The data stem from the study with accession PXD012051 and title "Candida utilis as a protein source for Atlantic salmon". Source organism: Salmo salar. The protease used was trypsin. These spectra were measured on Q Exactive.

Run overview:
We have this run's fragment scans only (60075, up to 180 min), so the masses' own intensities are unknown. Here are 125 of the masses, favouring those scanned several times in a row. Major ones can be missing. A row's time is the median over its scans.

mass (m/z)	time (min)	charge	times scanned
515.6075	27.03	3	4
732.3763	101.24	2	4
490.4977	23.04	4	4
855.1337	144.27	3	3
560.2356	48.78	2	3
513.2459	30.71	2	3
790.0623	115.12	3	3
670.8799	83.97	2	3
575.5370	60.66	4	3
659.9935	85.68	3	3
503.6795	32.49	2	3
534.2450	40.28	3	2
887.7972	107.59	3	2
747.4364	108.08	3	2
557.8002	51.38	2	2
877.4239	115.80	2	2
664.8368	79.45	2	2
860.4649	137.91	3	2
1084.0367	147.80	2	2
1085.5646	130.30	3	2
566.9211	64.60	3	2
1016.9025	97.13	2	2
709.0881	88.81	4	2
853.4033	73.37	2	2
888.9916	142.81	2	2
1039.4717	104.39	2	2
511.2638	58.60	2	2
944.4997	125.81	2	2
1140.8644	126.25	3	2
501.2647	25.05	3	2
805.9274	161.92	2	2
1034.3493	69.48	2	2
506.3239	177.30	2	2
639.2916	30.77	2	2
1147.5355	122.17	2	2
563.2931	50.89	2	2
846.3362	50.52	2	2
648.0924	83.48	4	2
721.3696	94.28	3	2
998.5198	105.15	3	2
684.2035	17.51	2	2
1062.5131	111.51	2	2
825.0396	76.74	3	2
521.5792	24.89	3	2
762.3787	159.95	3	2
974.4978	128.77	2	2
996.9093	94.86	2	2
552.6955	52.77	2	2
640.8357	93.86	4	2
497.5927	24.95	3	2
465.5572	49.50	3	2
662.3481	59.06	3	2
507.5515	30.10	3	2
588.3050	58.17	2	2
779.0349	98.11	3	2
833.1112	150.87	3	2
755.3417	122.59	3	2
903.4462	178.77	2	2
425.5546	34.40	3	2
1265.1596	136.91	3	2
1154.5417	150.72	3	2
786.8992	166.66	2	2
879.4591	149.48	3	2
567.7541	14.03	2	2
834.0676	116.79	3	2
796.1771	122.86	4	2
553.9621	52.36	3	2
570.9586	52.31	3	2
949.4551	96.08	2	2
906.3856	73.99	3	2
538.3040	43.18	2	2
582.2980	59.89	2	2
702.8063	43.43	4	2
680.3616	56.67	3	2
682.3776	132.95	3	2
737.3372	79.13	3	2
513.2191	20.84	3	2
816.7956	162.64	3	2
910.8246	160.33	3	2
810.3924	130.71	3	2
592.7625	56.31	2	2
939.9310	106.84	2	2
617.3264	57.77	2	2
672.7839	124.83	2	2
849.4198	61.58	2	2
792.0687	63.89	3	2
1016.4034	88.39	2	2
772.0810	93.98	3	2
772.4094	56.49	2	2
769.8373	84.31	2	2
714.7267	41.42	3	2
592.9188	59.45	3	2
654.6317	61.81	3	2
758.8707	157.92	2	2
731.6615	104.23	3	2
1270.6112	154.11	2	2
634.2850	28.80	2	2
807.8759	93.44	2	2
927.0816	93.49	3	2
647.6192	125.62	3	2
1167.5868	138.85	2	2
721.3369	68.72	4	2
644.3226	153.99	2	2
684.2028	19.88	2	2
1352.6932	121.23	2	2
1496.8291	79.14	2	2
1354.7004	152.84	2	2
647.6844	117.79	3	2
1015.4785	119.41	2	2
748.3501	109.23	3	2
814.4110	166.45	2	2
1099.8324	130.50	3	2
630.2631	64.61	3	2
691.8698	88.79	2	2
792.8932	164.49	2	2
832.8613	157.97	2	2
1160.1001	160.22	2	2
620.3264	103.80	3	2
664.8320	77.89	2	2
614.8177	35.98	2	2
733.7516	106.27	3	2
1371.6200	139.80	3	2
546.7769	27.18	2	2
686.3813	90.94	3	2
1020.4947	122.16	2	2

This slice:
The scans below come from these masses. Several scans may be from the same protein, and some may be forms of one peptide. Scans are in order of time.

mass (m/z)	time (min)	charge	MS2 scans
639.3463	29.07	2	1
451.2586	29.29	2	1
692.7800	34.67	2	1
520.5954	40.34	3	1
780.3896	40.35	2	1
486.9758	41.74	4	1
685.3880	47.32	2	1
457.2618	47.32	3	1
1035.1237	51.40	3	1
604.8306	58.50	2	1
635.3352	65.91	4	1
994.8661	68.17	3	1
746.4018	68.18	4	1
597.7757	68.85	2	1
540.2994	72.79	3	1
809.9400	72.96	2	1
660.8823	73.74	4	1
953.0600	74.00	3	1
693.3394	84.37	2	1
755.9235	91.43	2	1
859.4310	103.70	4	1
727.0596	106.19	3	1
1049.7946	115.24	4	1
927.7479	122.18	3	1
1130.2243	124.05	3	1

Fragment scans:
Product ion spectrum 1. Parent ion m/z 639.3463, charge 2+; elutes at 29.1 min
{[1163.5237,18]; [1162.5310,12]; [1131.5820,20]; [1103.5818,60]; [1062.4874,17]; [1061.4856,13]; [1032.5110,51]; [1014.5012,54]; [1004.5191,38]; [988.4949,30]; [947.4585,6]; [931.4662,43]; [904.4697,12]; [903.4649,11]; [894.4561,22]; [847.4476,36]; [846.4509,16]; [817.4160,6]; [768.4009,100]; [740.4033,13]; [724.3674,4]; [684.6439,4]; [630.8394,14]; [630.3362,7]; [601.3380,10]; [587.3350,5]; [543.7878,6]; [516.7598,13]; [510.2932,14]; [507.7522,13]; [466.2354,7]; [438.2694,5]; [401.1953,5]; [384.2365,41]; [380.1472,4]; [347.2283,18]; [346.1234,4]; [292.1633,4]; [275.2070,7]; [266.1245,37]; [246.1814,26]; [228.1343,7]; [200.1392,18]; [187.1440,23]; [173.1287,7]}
Hits:
1. NLRPGTEYTVK (prob. 0.99)
Peak labels: y2 (246.1814) | y3 (347.2283) | y4 (510.2932) | y8 (894.4561) | b2 (228.1343) | b3 (384.2365) | b7 (768.4009) | b8 (931.4662) | b8²⁺ (466.2354) | b9 (1032.5110) | b9²⁺ (516.7598) | b10 (1131.5820) | b9-H2O (1014.5012) | b9-H2O²⁺ (507.7522) | a2 (200.1392) | a7 (740.4033) | a8 (903.4649) | a9 (1004.5191) | a10 (1103.5818) | prec-H2O²⁺ (630.3362) | prec-NH3²⁺ (630.8394) | a8 M+1 (904.4697)
Another precursor seems to contribute: ITDETDYYKK/2 at m/z 638.31, with y2 (275.2070) | y3 (438.2694) | y4 (601.3380) | y8 (1061.4856) | y9 (1162.5310)

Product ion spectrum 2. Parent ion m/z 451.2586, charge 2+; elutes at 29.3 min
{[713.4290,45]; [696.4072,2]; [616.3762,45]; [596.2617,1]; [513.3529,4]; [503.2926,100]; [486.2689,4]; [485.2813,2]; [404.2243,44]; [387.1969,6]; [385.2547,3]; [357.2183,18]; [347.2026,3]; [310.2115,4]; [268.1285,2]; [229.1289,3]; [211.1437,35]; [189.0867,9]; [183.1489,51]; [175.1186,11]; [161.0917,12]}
Hits:
1. STPLVGTAR (prob. 0.99)
Peak labels: y1 (175.1186) | y3 (347.2026) | y4 (404.2243) | y5 (503.2926) | y6 (616.3762) | y7 (713.4290) | y7²⁺ (357.2183) | b2 (189.0867) | y2-NH3 (229.1289) | y4-NH3 (387.1969) | y5-H2O (485.2813) | y5-NH3 (486.2689) | y7-NH3 (696.4072) | b3-H2O (268.1285) | a2 (161.0917) | internal PL-CO (183.1489) | internal PL (211.1437) | internal PLV (310.2115)

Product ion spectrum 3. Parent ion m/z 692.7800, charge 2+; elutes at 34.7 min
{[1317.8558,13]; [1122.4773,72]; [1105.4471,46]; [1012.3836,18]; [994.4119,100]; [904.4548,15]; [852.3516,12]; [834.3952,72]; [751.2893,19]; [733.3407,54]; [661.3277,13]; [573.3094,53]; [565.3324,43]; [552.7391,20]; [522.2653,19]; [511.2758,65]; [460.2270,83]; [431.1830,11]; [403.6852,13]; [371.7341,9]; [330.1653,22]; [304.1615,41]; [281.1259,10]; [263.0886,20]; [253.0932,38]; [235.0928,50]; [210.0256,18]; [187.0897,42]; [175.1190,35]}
Hits:
1. MMQC[+57.0215]TC[+57.0215]LGNNR (prob. 0.99)
Peak labels: y1 (175.1190) | y4 (460.2270) | y5 (573.3094) | y6 (733.3407) | y7 (834.3952) | y8 (994.4119) | y9 (1122.4773) | b2 (263.0886) | y9-NH3 (1105.4471) | y9-H2O²⁺ (552.7391) | a2 (235.0928)

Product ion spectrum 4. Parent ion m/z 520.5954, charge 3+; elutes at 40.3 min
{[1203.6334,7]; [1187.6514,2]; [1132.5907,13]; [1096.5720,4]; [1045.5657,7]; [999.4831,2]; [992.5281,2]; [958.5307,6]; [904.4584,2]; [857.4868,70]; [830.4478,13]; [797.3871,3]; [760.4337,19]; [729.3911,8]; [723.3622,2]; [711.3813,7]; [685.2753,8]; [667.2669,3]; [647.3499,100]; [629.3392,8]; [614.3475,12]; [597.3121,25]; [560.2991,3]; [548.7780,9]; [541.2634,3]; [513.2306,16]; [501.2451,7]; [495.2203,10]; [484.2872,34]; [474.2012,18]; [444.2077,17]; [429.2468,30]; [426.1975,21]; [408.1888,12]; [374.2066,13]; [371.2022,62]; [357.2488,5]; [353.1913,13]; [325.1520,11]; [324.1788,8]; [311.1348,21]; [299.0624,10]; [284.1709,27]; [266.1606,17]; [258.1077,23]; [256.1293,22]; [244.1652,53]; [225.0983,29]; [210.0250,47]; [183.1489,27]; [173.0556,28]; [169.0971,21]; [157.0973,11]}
Hits:
1. GDSPASSTPIYISHK (prob. 0.98)
Peak labels: y2 (284.1709) | y3 (371.2022) | y4 (484.2872) | y5 (647.3499) | y5²⁺ (324.1788) | y6 (760.4337) | y7 (857.4868) | y7²⁺ (429.2468) | y8 (958.5307) | y9 (1045.5657) | y10 (1132.5907) | y11 (1203.6334) | b2 (173.0556) | y2-H2O (266.1606) | y3-H2O (353.1913) | y5-H2O (629.3392) | b8-H2O (685.2753) | internal PA (169.0971) | internal SH (225.0983) | internal SPA (256.1293) | internal PIY (374.2066) | internal PASST (444.2077) | internal YISH (501.2451) | internal PASSTP (541.2634) | internal PIYISH (711.3813)

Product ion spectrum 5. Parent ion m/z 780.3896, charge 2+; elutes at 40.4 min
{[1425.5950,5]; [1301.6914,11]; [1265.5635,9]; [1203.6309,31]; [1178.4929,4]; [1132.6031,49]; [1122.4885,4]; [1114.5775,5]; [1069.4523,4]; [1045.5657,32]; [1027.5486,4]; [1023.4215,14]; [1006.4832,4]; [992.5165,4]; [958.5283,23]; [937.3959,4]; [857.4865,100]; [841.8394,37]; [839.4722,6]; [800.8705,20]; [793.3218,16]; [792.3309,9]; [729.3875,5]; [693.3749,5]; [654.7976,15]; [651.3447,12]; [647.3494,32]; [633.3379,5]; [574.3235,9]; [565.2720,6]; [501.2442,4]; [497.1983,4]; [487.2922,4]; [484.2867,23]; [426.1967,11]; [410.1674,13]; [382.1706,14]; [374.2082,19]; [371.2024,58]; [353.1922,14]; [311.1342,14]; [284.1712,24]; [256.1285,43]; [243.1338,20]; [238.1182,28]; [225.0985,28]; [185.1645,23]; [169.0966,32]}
The same neutral mass as scan 4, at another charge and at about the same time. Recurring here: scan 4's y3, y4, y5, y7, y8, y9, y10 and y11.
Hits:
1. GDSPASSTPIYISHK (prob. 0.98)
Peak labels: y2 (284.1712) | y3 (371.2024) | y4 (484.2867) | y5 (647.3494) | y7 (857.4865) | y8 (958.5283) | y9 (1045.5657) | y10 (1132.6031) | y11 (1203.6309) | y3-H2O (353.1922) | y7-H2O (839.4722) | y9-H2O (1027.5486) | y10-H2O (1114.5775) | b5-H2O (410.1674) | b6-H2O (497.1983) | internal PA (169.0966) | internal SH (225.0985) | internal SPA-H2O (238.1182) | internal SPA (256.1285) | internal PIY (374.2082) | internal PIYI (487.2922) | internal YISH (501.2442) | internal PIYIS (574.3235)

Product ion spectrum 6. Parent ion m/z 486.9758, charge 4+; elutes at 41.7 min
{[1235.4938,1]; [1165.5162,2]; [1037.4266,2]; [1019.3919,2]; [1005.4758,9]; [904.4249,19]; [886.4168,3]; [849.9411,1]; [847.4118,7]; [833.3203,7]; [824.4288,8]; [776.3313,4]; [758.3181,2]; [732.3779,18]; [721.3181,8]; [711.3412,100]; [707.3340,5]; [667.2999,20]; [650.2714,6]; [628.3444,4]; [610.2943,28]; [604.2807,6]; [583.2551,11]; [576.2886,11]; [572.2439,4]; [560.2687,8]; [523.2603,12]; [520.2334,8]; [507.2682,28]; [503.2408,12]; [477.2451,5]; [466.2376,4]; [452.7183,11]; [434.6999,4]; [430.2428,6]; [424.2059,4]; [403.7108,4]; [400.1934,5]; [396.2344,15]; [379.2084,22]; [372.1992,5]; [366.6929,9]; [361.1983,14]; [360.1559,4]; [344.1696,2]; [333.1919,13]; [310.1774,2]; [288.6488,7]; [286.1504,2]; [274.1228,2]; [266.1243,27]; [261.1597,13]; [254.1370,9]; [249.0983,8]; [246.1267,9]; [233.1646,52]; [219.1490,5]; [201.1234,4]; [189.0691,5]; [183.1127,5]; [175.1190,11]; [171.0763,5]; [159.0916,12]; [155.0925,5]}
Hits:
1. HQLQC[+57.0215]LC[+57.0215]TGN[+0.9840]GRGEWK (prob. 0.99)
Peak labels: y2 (333.1919) | y6 (732.3779) | y6²⁺ (366.6929) | y7 (847.4118) | y7²⁺ (424.2059) | y8 (904.4249) | y8²⁺ (452.7183) | y9 (1005.4758) | y9²⁺ (503.2408) | y10²⁺ (583.2551) | b2 (266.1243) | b3 (379.2084) | b4 (507.2682) | b4²⁺ (254.1370) | b5 (667.2999) | y8-H2O (886.4168) | b2-NH3 (249.0983) | b3-H2O (361.1983) | b5-NH3 (650.2714) | internal GRGE (400.1934) | Imm-W (159.0916)

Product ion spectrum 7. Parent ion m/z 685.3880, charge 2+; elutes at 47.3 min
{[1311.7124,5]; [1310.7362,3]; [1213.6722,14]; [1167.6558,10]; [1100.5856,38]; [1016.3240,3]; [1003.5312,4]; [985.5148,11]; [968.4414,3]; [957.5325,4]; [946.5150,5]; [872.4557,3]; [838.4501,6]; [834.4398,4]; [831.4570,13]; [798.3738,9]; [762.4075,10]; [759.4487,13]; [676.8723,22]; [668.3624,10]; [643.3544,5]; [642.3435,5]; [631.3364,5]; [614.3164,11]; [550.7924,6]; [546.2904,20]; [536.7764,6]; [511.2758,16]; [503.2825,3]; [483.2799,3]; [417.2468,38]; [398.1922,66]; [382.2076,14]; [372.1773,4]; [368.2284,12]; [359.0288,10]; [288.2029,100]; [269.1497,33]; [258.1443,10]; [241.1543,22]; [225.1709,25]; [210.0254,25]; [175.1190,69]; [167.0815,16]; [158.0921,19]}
Hits:
1. RIPGGQTQFPLR (prob. 0.99)
Peak labels: y1 (175.1190) | y2 (288.2029) | y8 (946.5150) | y9 (1003.5312) | y10 (1100.5856) | y10²⁺ (550.7924) | y11 (1213.6722) | b8 (838.4501) | b9 (985.5148) | y1-NH3 (158.0921) | y3-NH3 (368.2284) | y5-NH3 (643.3544) | y7-NH3 (872.4557) | a9 (957.5325) | prec-NH3²⁺ (676.8723)

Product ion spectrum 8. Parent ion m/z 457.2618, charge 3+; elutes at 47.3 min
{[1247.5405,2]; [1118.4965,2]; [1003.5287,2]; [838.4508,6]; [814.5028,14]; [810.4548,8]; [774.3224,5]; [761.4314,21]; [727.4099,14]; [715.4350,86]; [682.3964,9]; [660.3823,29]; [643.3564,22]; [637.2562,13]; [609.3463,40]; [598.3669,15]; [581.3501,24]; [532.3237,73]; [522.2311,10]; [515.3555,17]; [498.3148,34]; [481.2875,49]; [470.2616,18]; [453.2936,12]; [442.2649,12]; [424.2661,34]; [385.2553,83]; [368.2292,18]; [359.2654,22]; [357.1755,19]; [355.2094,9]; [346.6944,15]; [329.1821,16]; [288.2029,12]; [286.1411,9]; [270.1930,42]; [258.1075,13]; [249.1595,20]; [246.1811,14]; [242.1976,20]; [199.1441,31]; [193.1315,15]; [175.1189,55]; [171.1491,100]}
Same neutral mass as scan 7, at another charge and at about the same time. Recurring here: that scan's b8, y1, y2 and y9.
Hits:
1. RIPGGQTQFPLR (prob. 0.99)
Peak labels: y1 (175.1189) | y2 (288.2029) | y3 (385.2553) | y3²⁺ (193.1315) | y4 (532.3237) | y5 (660.3823) | y6 (761.4314) | y9 (1003.5287) | b2 (270.1930) | b4 (424.2661) | b5 (481.2875) | b6 (609.3463) | b8 (838.4508) | y3-NH3 (368.2292) | y5-NH3 (643.3564) | b7-H2O²⁺ (346.6944) | a2 (242.1976) | a5 (453.2936) | a6 (581.3501) | a8 (810.4548)
Another precursor seems to contribute: VVAEGVLVK/2 at m/z 457.29, with b2 (199.1441) | y2 (246.1811) | y3 (359.2654) | y5 (515.3555) | y7 (715.4350) | y8 (814.5028)

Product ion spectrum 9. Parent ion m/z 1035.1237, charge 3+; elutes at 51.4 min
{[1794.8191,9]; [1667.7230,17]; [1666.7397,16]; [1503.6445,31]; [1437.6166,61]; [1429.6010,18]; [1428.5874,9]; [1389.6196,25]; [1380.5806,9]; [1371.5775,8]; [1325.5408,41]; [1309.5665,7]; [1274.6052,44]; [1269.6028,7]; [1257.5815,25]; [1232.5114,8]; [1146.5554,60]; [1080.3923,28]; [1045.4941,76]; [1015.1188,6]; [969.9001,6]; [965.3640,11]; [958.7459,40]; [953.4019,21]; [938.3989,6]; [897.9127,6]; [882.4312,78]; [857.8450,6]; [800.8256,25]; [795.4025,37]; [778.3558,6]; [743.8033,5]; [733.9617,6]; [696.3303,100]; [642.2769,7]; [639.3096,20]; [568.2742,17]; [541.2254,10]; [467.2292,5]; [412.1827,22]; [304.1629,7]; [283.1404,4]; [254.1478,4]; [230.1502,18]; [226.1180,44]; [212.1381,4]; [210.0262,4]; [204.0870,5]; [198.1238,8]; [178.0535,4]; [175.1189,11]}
Hits:
1. TKPQGEETC[+57.0215]YDKYNDQTYSVGATYER (prob. 0.99)
Peak labels: y1 (175.1189) | y2 (304.1629) | y3 (467.2292) | y4 (568.2742) | y5 (639.3096) | y6 (696.3303) | y7 (795.4025) | y8 (882.4312) | y9 (1045.4941) | y10 (1146.5554) | y11 (1274.6052) | y12 (1389.6196) | y13 (1503.6445) | y14 (1666.7397) | y15 (1794.8191) | y15²⁺ (897.9127) | y24³⁺ (958.7459) | b2 (230.1502) | b12 (1437.6166) | y11-NH3 (1257.5815) | y23-NH3²⁺ (1380.5806) | y24-H2O²⁺ (1428.5874) | b2-H2O (212.1381) | internal PQ-CO (198.1238) | internal PQ (226.1180) | internal PQG (283.1404) | internal PQGE (412.1827) | internal PQGEE (541.2254) | internal PQGEET (642.2769)

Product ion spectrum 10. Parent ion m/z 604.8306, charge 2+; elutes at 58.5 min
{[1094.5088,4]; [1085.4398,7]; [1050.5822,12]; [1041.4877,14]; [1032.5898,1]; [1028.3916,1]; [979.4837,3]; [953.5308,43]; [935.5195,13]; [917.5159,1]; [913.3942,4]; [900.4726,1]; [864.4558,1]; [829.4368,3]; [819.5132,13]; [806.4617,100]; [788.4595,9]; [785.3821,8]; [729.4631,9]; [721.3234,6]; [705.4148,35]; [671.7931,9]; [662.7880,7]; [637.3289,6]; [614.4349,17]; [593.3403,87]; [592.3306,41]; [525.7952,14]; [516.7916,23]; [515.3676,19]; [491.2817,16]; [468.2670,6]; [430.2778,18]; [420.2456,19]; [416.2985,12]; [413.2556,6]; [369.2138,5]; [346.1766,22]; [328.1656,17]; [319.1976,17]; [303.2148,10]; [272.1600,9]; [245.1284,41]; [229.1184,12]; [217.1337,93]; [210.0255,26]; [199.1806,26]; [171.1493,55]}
Hits:
1. SAPFTLTATTAK (prob. 0.99)
Peak labels: y3 (319.1976) | y4 (420.2456) | y5 (491.2817) | y6 (592.3306) | y7 (705.4148) | y8 (806.4617) | y9 (953.5308) | y10 (1050.5822) | y10²⁺ (525.7952) | y9-H2O (935.5195) | y9-H2O²⁺ (468.2670) | y10-H2O²⁺ (516.7916) | internal PFT-H2O (328.1656) | internal PFT (346.1766)

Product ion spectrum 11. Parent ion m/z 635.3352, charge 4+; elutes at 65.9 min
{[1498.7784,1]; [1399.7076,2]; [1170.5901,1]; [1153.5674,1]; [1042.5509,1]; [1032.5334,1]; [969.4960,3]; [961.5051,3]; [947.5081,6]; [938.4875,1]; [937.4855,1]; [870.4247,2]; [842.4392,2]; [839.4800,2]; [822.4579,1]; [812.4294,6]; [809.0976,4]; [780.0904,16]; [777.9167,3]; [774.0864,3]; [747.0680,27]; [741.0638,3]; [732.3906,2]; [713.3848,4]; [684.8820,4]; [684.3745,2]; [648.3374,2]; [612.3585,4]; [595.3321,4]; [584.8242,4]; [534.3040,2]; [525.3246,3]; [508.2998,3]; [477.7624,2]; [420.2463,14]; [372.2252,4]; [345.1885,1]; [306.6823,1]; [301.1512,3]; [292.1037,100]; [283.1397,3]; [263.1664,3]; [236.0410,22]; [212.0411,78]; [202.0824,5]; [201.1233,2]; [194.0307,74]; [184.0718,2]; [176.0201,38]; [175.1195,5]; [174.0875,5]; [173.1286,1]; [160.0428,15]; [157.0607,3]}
Hits:
1. NSVTSRPLEGEVTTLDNISPPRR (prob. 0.99)
Peak labels: y1 (175.1195) | y4 (525.3246) | y4²⁺ (263.1664) | y5 (612.3585) | y5²⁺ (306.6823) | y7 (839.4800) | y7²⁺ (420.2463) | y8²⁺ (477.7624) | y9²⁺ (534.3040) | y10²⁺ (584.8242) | y12²⁺ (684.8820) | y14²⁺ (777.9167) | y15²⁺ (842.4392) | y17²⁺ (947.5081) | b2 (202.0824) | b3 (301.1512) | b11 (1170.5901) | y4-NH3 (508.2998) | y5-NH3 (595.3321) | y7-NH3 (822.4579) | y8-NH3 (937.4855) | b2-H2O (184.0718) | b3-H2O (283.1397) | a2 (174.0875)

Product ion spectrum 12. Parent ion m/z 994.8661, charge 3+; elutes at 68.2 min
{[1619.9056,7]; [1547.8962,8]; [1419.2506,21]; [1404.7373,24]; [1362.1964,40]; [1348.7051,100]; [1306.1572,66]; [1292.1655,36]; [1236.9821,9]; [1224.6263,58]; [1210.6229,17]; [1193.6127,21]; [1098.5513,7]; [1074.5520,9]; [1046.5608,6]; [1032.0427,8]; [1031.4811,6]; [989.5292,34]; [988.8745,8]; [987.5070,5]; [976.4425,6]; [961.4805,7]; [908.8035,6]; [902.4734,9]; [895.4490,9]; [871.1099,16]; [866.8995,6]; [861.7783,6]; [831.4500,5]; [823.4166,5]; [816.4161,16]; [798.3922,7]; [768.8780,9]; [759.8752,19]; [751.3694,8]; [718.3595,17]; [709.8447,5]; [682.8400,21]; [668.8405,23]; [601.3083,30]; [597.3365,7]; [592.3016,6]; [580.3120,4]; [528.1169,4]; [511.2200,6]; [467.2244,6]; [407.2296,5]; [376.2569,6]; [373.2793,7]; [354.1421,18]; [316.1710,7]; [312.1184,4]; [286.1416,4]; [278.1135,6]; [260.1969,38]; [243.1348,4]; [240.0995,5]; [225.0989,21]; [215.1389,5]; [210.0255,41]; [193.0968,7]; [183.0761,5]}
Hits:
1. ELTPRPHAGQNYATISGLRPGTEYIIK (prob. 0.90)
Peak labels: y2 (260.1969) | y3 (373.2793) | y14 (1547.8962) | y22²⁺ (1193.6127) | b2 (243.1348) | b5 (597.3365) | b7 (831.4500) | b8 (902.4734) | b11²⁺ (601.3083) | b12²⁺ (682.8400) | b13²⁺ (718.3595) | b14²⁺ (768.8780) | b19²⁺ (1032.0427) | b25²⁺ (1362.1964) | b5-NH3 (580.3120) | b7-H2O²⁺ (407.2296) | b11-H2O²⁺ (592.3016) | b13-NH3²⁺ (709.8447) | b14-H2O²⁺ (759.8752) | b15-H2O²⁺ (816.4161) | a2 (215.1389) | prec-H2O³⁺ (988.8745)

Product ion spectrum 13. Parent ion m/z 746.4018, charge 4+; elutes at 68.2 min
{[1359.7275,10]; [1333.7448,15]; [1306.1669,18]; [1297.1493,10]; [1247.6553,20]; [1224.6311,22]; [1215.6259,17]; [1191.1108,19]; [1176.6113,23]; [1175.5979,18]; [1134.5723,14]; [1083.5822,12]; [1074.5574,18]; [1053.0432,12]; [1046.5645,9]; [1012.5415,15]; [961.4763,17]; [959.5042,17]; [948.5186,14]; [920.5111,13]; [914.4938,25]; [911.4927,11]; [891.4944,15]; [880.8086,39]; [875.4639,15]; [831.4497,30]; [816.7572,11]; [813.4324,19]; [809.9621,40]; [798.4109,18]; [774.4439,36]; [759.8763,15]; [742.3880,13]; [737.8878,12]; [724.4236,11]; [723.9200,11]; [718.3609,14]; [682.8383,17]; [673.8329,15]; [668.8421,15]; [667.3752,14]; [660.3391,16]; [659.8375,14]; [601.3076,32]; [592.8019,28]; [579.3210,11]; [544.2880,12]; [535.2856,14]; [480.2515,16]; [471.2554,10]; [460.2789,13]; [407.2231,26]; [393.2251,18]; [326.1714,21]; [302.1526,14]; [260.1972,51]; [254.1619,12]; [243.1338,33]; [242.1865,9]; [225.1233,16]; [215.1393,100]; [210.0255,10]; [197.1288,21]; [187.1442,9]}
The same neutral mass as scan 12, in a different charge state and at about the same time. The peaks in common include that scan's b2, b7, b11²⁺, b12²⁺, b13²⁺ and y2.
Hits:
1. ELTPRPHAGQNYATISGLRPGTEYIIK (prob. 0.90)
Peak labels: y2 (260.1972) | y3²⁺ (187.1442) | y8 (920.5111) | y12 (1333.7448) | y12²⁺ (667.3752) | y13²⁺ (723.9200) | y14²⁺ (774.4439) | y15²⁺ (809.9621) | y16²⁺ (891.4944) | y17²⁺ (948.5186) | y18²⁺ (1012.5415) | b2 (243.1338) | b7 (831.4497) | b9 (959.5042) | b9²⁺ (480.2515) | b10²⁺ (544.2880) | b11²⁺ (601.3076) | b12²⁺ (682.8383) | b13²⁺ (718.3609) | y2-H2O (242.1865) | b2-H2O (225.1233) | b3-H2O (326.1714) | b5-H2O (579.3210) | b7-H2O (813.4324) | b7-H2O²⁺ (407.2231) | b9-H2O²⁺ (471.2554) | b10-H2O²⁺ (535.2856) | b11-NH3²⁺ (592.8019) | b12-H2O²⁺ (673.8329) | b14-H2O²⁺ (759.8763) | b23-NH3²⁺ (1215.6259) | b24-NH3²⁺ (1297.1493) | a2 (215.1393) | internal PR (254.1619) | y13²⁺ M+1 (724.4236)

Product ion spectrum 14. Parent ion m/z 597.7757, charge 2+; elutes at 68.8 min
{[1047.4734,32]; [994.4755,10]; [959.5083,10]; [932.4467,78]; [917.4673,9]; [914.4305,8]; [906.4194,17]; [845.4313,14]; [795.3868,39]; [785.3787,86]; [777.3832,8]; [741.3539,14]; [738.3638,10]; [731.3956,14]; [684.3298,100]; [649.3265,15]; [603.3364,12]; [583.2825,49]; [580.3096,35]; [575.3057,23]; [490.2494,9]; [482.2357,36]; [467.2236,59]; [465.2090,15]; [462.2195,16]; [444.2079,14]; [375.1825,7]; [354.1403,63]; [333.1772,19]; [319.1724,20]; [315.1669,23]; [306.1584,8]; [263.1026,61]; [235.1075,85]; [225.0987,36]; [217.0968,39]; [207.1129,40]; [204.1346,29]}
Hits:
1. FDFTTTYGSR (prob. 0.99)
Peak labels: y3 (319.1724) | y4 (482.2357) | y5 (583.2825) | y6 (684.3298) | y7 (785.3787) | y8 (932.4467) | y9 (1047.4734) | b2 (263.1026) | y4-NH3 (465.2090) | y8-H2O (914.4305) | a2 (235.1075)

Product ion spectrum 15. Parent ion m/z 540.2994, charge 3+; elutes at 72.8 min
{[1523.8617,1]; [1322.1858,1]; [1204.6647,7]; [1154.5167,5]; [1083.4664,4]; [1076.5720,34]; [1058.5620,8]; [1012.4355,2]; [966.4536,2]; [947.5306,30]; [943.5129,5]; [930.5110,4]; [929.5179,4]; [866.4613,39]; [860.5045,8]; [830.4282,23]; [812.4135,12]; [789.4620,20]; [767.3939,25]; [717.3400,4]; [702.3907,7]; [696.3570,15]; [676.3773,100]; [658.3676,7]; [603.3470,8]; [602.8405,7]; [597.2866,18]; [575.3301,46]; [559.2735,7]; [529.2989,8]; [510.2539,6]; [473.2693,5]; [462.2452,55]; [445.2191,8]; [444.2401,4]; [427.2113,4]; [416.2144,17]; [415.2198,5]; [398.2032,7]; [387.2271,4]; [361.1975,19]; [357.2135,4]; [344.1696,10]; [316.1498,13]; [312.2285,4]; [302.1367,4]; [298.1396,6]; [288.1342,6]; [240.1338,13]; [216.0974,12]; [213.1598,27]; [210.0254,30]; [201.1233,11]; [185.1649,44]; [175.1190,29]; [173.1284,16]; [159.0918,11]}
Hits:
1. ISDVKESAITLTWR (prob. 0.99)
Peak labels: y1 (175.1190) | y2 (361.1975) | y3 (462.2452) | y4 (575.3301) | y5 (676.3773) | y6 (789.4620) | y7 (860.5045) | y8 (947.5306) | y9 (1076.5720) | y10 (1204.6647) | y10²⁺ (602.8405) | b2 (201.1233) | b3 (316.1498) | b4 (415.2198) | b8 (830.4282) | b9 (943.5129) | y2-NH3 (344.1696) | y3-H2O (444.2401) | y3-NH3 (445.2191) | y5-H2O (658.3676) | y8-H2O (929.5179) | y8-NH3 (930.5110) | y9-H2O (1058.5620) | b3-H2O (298.1396) | b8-H2O (812.4135) | a2 (173.1284) | a4 (387.2271) | internal TW (288.1342) | internal SDV (302.1367) | internal VKE (357.2135) | internal KESA (416.2144) | Imm-W (159.0918) | y10²⁺ M+1 (603.3470)

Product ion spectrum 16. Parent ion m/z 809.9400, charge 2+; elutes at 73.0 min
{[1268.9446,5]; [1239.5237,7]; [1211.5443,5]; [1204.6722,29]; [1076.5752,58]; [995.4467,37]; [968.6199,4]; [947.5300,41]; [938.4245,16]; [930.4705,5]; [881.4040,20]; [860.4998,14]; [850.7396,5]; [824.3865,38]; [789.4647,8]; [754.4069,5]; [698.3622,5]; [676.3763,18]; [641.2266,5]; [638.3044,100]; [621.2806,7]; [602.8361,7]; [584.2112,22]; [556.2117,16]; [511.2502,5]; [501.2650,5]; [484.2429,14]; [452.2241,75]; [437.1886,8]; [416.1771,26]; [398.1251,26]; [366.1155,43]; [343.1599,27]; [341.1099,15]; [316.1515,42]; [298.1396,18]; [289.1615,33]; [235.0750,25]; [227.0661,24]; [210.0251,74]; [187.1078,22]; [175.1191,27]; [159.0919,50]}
The same neutral mass as scan 15, at another charge and at about the same time. The peaks in common include that scan's y1, y5, y6, y7, y8, y9, y10 and y10²⁺.
Hits:
1. ISDVKESAITLTWR (prob. 0.99)
Peak labels: y1 (175.1191) | y5 (676.3763) | y6 (789.4647) | y7 (860.4998) | y8 (947.5300) | y9 (1076.5752) | y10 (1204.6722) | y10²⁺ (602.8361) | b3 (316.1515) | b3-H2O (298.1396) | Imm-W (159.0919)

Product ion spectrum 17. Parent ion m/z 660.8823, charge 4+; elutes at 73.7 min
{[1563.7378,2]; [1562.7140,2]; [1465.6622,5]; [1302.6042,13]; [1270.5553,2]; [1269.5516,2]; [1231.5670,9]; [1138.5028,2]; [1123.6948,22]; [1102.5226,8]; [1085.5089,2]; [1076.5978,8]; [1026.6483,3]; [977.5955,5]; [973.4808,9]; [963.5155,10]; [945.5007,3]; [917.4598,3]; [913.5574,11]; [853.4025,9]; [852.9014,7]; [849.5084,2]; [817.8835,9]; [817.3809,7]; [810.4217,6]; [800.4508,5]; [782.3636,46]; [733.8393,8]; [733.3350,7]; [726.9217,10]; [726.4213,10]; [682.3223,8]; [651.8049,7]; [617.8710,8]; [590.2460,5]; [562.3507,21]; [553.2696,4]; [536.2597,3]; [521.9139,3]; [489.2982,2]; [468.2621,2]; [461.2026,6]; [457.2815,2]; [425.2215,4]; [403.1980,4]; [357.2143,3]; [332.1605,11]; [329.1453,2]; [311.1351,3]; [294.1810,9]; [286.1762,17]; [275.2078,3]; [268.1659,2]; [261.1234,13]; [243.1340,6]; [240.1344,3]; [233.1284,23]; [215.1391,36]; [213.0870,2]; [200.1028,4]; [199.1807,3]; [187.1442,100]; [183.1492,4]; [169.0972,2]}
Hits:
1. AKVETITGYLIEAQPLGGSRPAIKK (prob. 0.90)
Peak labels: y2 (275.2078) | y9 (913.5574) | y9²⁺ (457.2815) | y10 (1026.6483) | y11 (1123.6948) | y11²⁺ (562.3507) | y14²⁺ (726.4213) | b8 (800.4508) | b9 (963.5155) | b10 (1076.5978) | y12-NH3²⁺ (617.8710) | b9-H2O (945.5007) | y14²⁺ M+1 (726.9217)

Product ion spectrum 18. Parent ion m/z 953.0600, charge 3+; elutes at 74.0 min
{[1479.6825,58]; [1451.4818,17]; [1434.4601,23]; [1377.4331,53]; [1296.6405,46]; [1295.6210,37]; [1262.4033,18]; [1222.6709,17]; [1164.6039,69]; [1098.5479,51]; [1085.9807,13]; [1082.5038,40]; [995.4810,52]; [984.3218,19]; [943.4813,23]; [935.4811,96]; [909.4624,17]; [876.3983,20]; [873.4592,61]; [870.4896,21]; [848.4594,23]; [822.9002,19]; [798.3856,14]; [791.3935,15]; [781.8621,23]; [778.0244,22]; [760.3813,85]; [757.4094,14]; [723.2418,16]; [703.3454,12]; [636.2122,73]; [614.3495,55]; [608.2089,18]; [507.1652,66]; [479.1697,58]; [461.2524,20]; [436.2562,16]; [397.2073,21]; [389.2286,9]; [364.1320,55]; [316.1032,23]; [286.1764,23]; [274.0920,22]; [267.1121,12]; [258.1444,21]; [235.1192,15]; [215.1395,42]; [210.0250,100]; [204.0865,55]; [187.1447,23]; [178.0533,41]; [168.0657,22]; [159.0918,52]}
Hits:
1. C[+39.9949]EPHESTC[+57.0215]YDDGKMYQIGNQWQK (prob. 0.70)
2. other (prob. 0.30)
Peak labels: y3 (461.2524) | y5 (703.3454) | y6 (760.3813) | y7 (873.4592) | y10 (1295.6210) | y13²⁺ (798.3856) | b4 (507.1652) | b5 (636.2122) | b6 (723.2418) | b8 (984.3218) | b10 (1262.4033) | b11 (1377.4331) | b12 (1434.4601) | y2-NH3 (258.1444) | a4 (479.1697) | Imm-W (159.0918)

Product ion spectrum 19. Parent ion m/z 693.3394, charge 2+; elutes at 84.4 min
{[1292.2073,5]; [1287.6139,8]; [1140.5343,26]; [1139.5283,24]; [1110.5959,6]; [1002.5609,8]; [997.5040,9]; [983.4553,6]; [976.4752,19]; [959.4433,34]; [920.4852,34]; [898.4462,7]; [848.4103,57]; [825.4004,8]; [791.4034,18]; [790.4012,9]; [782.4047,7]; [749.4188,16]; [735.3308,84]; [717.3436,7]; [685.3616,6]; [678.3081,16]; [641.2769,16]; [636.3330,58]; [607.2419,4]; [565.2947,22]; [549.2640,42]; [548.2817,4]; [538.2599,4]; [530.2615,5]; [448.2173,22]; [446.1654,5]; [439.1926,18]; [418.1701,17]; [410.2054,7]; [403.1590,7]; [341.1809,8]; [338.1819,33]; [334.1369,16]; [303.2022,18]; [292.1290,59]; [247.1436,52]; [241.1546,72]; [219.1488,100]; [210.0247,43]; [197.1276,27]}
Hits:
1. VFYQIGETWDK (prob. 0.99)
Peak labels: y3 (448.2173) | y4 (549.2640) | y5 (678.3081) | y6 (735.3308) | y7 (848.4103) | y8 (976.4752) | y9 (1139.5283) | b2 (247.1436) | b3 (410.2054) | b4 (538.2599) | y8-NH3 (959.4433) | a2 (219.1488) | internal YQ (292.1290) | internal TWD (403.1590) | internal FYQ (439.1926) | y9 M+1 (1140.5343)

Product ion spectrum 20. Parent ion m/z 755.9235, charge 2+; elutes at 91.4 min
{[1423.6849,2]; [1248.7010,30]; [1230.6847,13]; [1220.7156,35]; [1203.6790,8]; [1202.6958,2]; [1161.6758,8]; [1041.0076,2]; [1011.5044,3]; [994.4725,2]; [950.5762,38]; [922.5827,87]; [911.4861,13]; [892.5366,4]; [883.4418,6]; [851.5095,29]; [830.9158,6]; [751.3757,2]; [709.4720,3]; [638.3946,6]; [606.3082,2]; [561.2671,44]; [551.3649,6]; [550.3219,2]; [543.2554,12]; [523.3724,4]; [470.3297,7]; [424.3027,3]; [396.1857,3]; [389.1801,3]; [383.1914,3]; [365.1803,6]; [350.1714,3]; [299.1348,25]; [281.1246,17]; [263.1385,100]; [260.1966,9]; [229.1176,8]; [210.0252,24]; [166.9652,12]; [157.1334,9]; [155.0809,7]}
Hits:
1. RVPVVSVNVPGGSPF (prob. 0.90)
Peak labels: y2 (263.1385) | y3 (350.1714) | y6 (561.2671) | b5 (551.3649) | b6 (638.3946) | b8 (851.5095) | b9 (950.5762) | b12 (1161.6758) | b13 (1248.7010) | y4-H2O (389.1801) | y6-H2O (543.2554) | b13-H2O (1230.6847) | a5 (523.3724) | a9 (922.5827) | a13 (1220.7156) | internal PG (155.0809) | internal PGGS (299.1348) | internal PGGSP (396.1857)

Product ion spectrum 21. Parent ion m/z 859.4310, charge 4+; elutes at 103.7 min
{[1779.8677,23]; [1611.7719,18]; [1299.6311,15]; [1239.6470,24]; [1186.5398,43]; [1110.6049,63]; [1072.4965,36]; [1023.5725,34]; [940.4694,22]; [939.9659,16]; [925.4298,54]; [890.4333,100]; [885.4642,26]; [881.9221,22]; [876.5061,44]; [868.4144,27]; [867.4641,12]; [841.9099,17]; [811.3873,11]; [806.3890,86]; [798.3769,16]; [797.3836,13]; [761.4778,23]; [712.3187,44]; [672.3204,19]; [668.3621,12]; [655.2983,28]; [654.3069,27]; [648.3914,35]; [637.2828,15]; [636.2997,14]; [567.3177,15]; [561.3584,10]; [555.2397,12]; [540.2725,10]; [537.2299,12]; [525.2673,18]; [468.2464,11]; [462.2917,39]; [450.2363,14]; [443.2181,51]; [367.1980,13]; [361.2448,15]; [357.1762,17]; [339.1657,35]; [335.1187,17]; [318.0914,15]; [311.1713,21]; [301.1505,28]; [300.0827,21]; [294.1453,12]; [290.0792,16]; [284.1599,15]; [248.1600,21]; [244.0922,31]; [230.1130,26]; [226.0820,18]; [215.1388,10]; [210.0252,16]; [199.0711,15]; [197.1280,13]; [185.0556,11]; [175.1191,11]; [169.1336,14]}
Hits:
1. ENLESVPVSTTVTQAVPAPTNLNFGGVGPDHMR (prob. 0.99)
Peak labels: y1 (175.1191) | y3 (443.2181) | y5 (655.2983) | y6 (712.3187) | y7 (811.3873) | y8 (868.4144) | y9 (925.4298) | y10 (1072.4965) | y11 (1186.5398) | y12 (1299.6311) | y15 (1611.7719) | y15²⁺ (806.3890) | y16²⁺ (841.9099) | y17 (1779.8677) | y17²⁺ (890.4333) | y18²⁺ (939.9659) | b2 (244.0922) | b3 (357.1762) | b6 (672.3204) | y5-H2O (637.2828) | y15-H2O²⁺ (797.3836) | y17-NH3²⁺ (881.9221) | b2-H2O (226.0820) | b3-H2O (339.1657) | b5-H2O (555.2397) | b6-H2O (654.3069) | internal VP-CO (169.1336) | internal VP (197.1280) | internal TQ (230.1130) | internal SVP (284.1599) | internal TQA (301.1505) | internal GVGP (311.1713) | internal PAPT (367.1980) | y18²⁺ M+1 (940.4694)
Another precursor seems to contribute: DSDC[+57.0215]ESFDLSVTLTK/2 at m/z 858.89, with y2 (248.1600) | b3 (318.0914) | y3 (361.2448) | y4 (462.2917) | y5 (561.3584) | y6 (648.3914) | y7 (761.4778) | y8 (876.5061) | y9 (1023.5725) | y10 (1110.6049) | y11 (1239.6470)

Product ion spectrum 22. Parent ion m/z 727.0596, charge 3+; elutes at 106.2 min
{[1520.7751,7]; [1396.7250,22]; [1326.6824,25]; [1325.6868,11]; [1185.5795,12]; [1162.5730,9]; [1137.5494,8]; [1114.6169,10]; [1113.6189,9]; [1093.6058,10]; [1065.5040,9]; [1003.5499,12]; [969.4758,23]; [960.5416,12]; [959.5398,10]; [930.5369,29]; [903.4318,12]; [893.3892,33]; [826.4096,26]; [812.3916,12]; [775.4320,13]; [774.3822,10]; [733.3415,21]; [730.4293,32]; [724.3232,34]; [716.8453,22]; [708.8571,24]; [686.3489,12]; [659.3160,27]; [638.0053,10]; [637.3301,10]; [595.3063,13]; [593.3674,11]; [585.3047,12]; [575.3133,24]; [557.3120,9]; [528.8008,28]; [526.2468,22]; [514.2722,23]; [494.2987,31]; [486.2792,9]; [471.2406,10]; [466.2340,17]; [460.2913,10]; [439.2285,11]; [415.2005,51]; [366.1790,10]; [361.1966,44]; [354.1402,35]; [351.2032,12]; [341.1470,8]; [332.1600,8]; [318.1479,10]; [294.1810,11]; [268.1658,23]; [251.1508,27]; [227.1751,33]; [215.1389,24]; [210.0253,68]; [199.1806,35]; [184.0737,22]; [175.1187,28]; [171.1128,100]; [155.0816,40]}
Hits:
1. AVVPGLM[+15.9949]VATMYTVHVYALK (prob. 0.85)
2. other (prob. 0.15)
Peak labels: y4 (494.2987) | y5 (593.3674) | y6 (730.4293) | y8 (930.5369) | y9 (1093.6058) | y11 (1325.6868) | y12 (1396.7250) | b2 (171.1128)

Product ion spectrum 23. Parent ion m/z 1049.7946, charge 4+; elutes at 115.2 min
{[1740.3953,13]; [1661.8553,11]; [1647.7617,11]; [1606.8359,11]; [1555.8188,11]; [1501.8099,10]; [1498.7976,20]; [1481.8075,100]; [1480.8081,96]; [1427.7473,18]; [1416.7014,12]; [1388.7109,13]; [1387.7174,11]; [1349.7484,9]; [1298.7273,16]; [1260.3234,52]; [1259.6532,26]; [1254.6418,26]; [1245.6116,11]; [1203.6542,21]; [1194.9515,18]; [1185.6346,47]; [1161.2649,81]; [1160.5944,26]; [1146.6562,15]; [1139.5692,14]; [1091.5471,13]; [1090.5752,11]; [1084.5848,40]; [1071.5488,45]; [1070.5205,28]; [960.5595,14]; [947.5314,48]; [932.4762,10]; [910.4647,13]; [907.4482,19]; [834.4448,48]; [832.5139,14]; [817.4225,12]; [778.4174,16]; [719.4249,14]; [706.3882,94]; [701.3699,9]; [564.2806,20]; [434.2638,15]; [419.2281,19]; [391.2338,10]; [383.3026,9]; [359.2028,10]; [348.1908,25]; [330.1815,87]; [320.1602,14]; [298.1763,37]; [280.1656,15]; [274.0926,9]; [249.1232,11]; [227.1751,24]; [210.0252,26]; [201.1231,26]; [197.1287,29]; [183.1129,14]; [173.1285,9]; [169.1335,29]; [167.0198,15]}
Hits:
1. VTFAPVTPGDTPQRPLQLPMTTNAYAEITHLQPGTLYR selected as M+1 (prob. 0.50)
2. VTFAPVTPGDTPQRPLQLPMTTN[+0.9840]AYAEITHLQPGTLYR (prob. 0.25)
3. other (prob. 0.25)
Peak labels (first sequence): y6 (706.3882) | y7 (834.4448) | y8 (947.5314) | y9 (1084.5848) | y10 (1185.6346) | y11 (1298.7273) | y12 (1427.7473) | y13 (1498.7976) | y14 (1661.8553) | y22²⁺ (1259.6532) | y31²⁺ (1740.3953) | y31³⁺ (1160.5944) | b2 (201.1231) | b3 (348.1908) | b4 (419.2281) | y7-NH3 (817.4225) | b2-H2O (183.1129) | b3-H2O (330.1815) | a2 (173.1285) | a4 (391.2338) | internal PV-CO (169.1335) | internal PV (197.1287) | internal TF (249.1232) | internal PVT-H2O (280.1656) | internal PVT (298.1763) | internal TFA (320.1602)

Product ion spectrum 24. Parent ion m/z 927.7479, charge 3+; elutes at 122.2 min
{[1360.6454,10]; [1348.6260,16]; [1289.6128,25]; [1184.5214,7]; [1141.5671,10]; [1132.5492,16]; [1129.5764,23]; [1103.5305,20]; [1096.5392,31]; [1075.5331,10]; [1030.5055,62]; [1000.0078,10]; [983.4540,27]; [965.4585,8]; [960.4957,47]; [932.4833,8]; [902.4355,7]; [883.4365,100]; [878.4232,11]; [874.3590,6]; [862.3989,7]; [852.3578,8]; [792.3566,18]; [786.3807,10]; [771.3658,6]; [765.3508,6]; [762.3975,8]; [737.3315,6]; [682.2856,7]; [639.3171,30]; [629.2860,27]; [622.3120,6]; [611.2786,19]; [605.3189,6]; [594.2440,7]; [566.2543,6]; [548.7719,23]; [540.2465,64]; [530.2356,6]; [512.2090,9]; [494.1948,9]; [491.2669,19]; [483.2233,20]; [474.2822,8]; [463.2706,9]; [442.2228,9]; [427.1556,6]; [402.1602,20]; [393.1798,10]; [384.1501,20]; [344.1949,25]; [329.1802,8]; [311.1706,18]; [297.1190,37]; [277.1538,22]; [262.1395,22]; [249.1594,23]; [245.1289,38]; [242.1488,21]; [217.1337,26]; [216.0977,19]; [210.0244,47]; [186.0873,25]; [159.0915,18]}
Hits:
1. EGQSQVYGGNSEGQAC[+57.0215]VFPFVFMDK (prob. 0.99)
Peak labels: y2 (262.1395) | y3 (393.1798) | y4 (540.2465) | y5 (639.3171) | y6 (786.3807) | y7 (883.4365) | y7²⁺ (442.2228) | y8 (1030.5055) | y9 (1129.5764) | y10 (1289.6128) | y11 (1360.6454) | b4 (402.1602) | b6 (629.2860) | b7 (792.3566) | b3-H2O (297.1190) | b4-H2O (384.1501) | b5-H2O (512.2090) | b6-H2O (611.2786) | internal GQ (186.0873) | internal QS (216.0977) | internal FP-CO (217.1337) | internal FP (245.1289) | internal VFP (344.1949) | internal VFPF (491.2669) | internal PFVFMD (737.3315)
Another precursor seems to contribute: HPQEGSFSLLILLTDGDPTTGETNLK/3 at m/z 928.47, with y7 (762.3975) | y9 (960.4957) | b9 (983.4540) | b10 (1096.5392) | y11 (1132.5492) | y13 (1348.6260)

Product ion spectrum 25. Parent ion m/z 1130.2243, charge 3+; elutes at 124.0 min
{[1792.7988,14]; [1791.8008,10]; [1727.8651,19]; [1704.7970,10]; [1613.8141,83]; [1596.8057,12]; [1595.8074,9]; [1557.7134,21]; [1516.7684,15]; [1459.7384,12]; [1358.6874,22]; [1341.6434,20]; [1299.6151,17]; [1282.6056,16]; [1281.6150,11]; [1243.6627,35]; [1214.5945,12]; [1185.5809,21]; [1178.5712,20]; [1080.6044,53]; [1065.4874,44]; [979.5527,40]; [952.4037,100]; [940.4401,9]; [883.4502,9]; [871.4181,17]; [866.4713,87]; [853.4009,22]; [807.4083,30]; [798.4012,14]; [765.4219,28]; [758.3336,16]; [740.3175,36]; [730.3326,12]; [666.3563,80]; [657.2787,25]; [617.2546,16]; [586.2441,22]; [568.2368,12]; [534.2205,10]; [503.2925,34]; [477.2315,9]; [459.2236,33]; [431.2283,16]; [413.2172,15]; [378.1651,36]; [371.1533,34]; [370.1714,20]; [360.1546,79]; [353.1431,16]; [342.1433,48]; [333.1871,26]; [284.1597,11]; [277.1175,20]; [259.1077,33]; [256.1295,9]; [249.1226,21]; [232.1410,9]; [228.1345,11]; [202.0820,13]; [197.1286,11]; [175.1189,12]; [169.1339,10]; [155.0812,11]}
Hits:
1. EFTVPGSQSEATISNLNPGTDYTITVYAVTGR (prob. 0.99)
Peak labels: y1 (175.1189) | y2 (232.1410) | y3 (333.1871) | y5 (503.2925) | y6 (666.3563) | y7 (765.4219) | y8 (866.4713) | y9 (979.5527) | y10 (1080.6044) | y11 (1243.6627) | y12 (1358.6874) | y13 (1459.7384) | y14 (1516.7684) | y15 (1613.8141) | y15²⁺ (807.4083) | y16 (1727.8651) | b2 (277.1175) | b3 (378.1651) | b4 (477.2315) | y15-H2O (1595.8074) | y15-NH3 (1596.8057) | y15-H2O²⁺ (798.4012) | b2-H2O (259.1077) | b3-H2O (360.1546) | b4-H2O (459.2236) | a2 (249.1226) | internal PG (155.0812) | internal VP-CO (169.1339) | internal VP (197.1286) | internal SN (202.0820) | internal NL (228.1345) | internal PGT (256.1295) | internal PGSQ (370.1714) | internal PGTD (371.1533) | internal PGTDY (534.2205) | internal PGSQSE (586.2441)

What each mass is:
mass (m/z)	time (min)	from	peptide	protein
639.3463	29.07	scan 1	NLRPGTEYTVK	Fibronectin (A0ABM3D583)
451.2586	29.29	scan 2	STPLVGTAR	Fibronectin (A0ABM3D583)
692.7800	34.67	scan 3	MMQC[+57.0215]TC[+57.0215]LGNNR	Fibronectin (A0ABM3D583)
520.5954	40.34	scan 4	GDSPASSTPIYISHK	Fibronectin (A0ABM3D583)
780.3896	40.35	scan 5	GDSPASSTPIYISHK	Fibronectin (A0ABM3D583)
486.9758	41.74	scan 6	HQLQC[+57.0215]LC[+57.0215]TGN[+0.9840]GRGEWK	Fibronectin (A0ABM3D583)
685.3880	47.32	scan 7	RIPGGQTQFPLR	Fibronectin (A0ABM3D583)
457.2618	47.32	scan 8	RIPGGQTQFPLR	Fibronectin (A0ABM3D583)
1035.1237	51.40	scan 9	TKPQGEETC[+57.0215]YDKYNDQTYSVGATYER	Fibronectin (A0ABM3D583)
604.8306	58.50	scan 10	SAPFTLTATTAK	Fibronectin (A0ABM3D583)
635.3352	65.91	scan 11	NSVTSRPLEGEVTTLDNISPPRR	Fibronectin (A0ABM3D583)
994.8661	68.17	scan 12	ELTPRPHAGQNYATISGLRPGTEYIIK	Fibronectin (A0ABM3D583)
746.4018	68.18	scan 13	ELTPRPHAGQNYATISGLRPGTEYIIK	Fibronectin (A0ABM3D583)
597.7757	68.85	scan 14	FDFTTTYGSR	Fibronectin (A0ABM3D583)
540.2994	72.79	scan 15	ISDVKESAITLTWR	a variant or close relative of Fibronectin (A0ABM3D583)
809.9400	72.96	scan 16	ISDVKESAITLTWR	a variant or close relative of Fibronectin (A0ABM3D583)
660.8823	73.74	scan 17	AKVETITGYLIEAQPLGGSRPAIKK	Fibronectin (A0ABM3D583)
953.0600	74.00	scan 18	C[+39.9949]EPHESTC[+57.0215]YDDGKMYQIGNQWQK (uncertain)	Fibronectin (A0ABM3D583), if the peptide is right
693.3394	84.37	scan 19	VFYQIGETWDK	Fibronectin (A0ABM3D583)
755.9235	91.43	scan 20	RVPVVSVNVPGGSPF	Fibronectin (A0ABM3D583)
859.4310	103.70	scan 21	ENLESVPVSTTVTQAVPAPTNLNFGGVGPDHMR	a variant or close relative of Fibronectin (A0ABM3D583)
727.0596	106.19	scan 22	AVVPGLM[+15.9949]VATMYTVHVYALK	Fibronectin (A0ABM3D583)
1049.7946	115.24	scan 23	VTFAPVTPGDTPQRPLQLPMTTNAYAEITHLQPGTLYR selected as M+1 (only a guess)	Fibronectin (A0ABM3D583), if the peptide is right
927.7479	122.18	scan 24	EGQSQVYGGNSEGQAC[+57.0215]VFPFVFMDK	Fibronectin (A0ABM3D583)
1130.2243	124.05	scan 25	EFTVPGSQSEATISNLNPGTDYTITVYAVTGR	Fibronectin (A0ABM3D583)

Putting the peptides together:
- Scans 1, 2, 3, 4, 5, 6, 7, 8, 9, 10, 11, 12, 13, 14, 15, 16, 17, 19, 20, 21, 22, 24 and 25: 19 peptides of Fibronectin (LOC106593628, A0ABM3D583) or of its close relatives. Scans 18 and 23 may belong here too.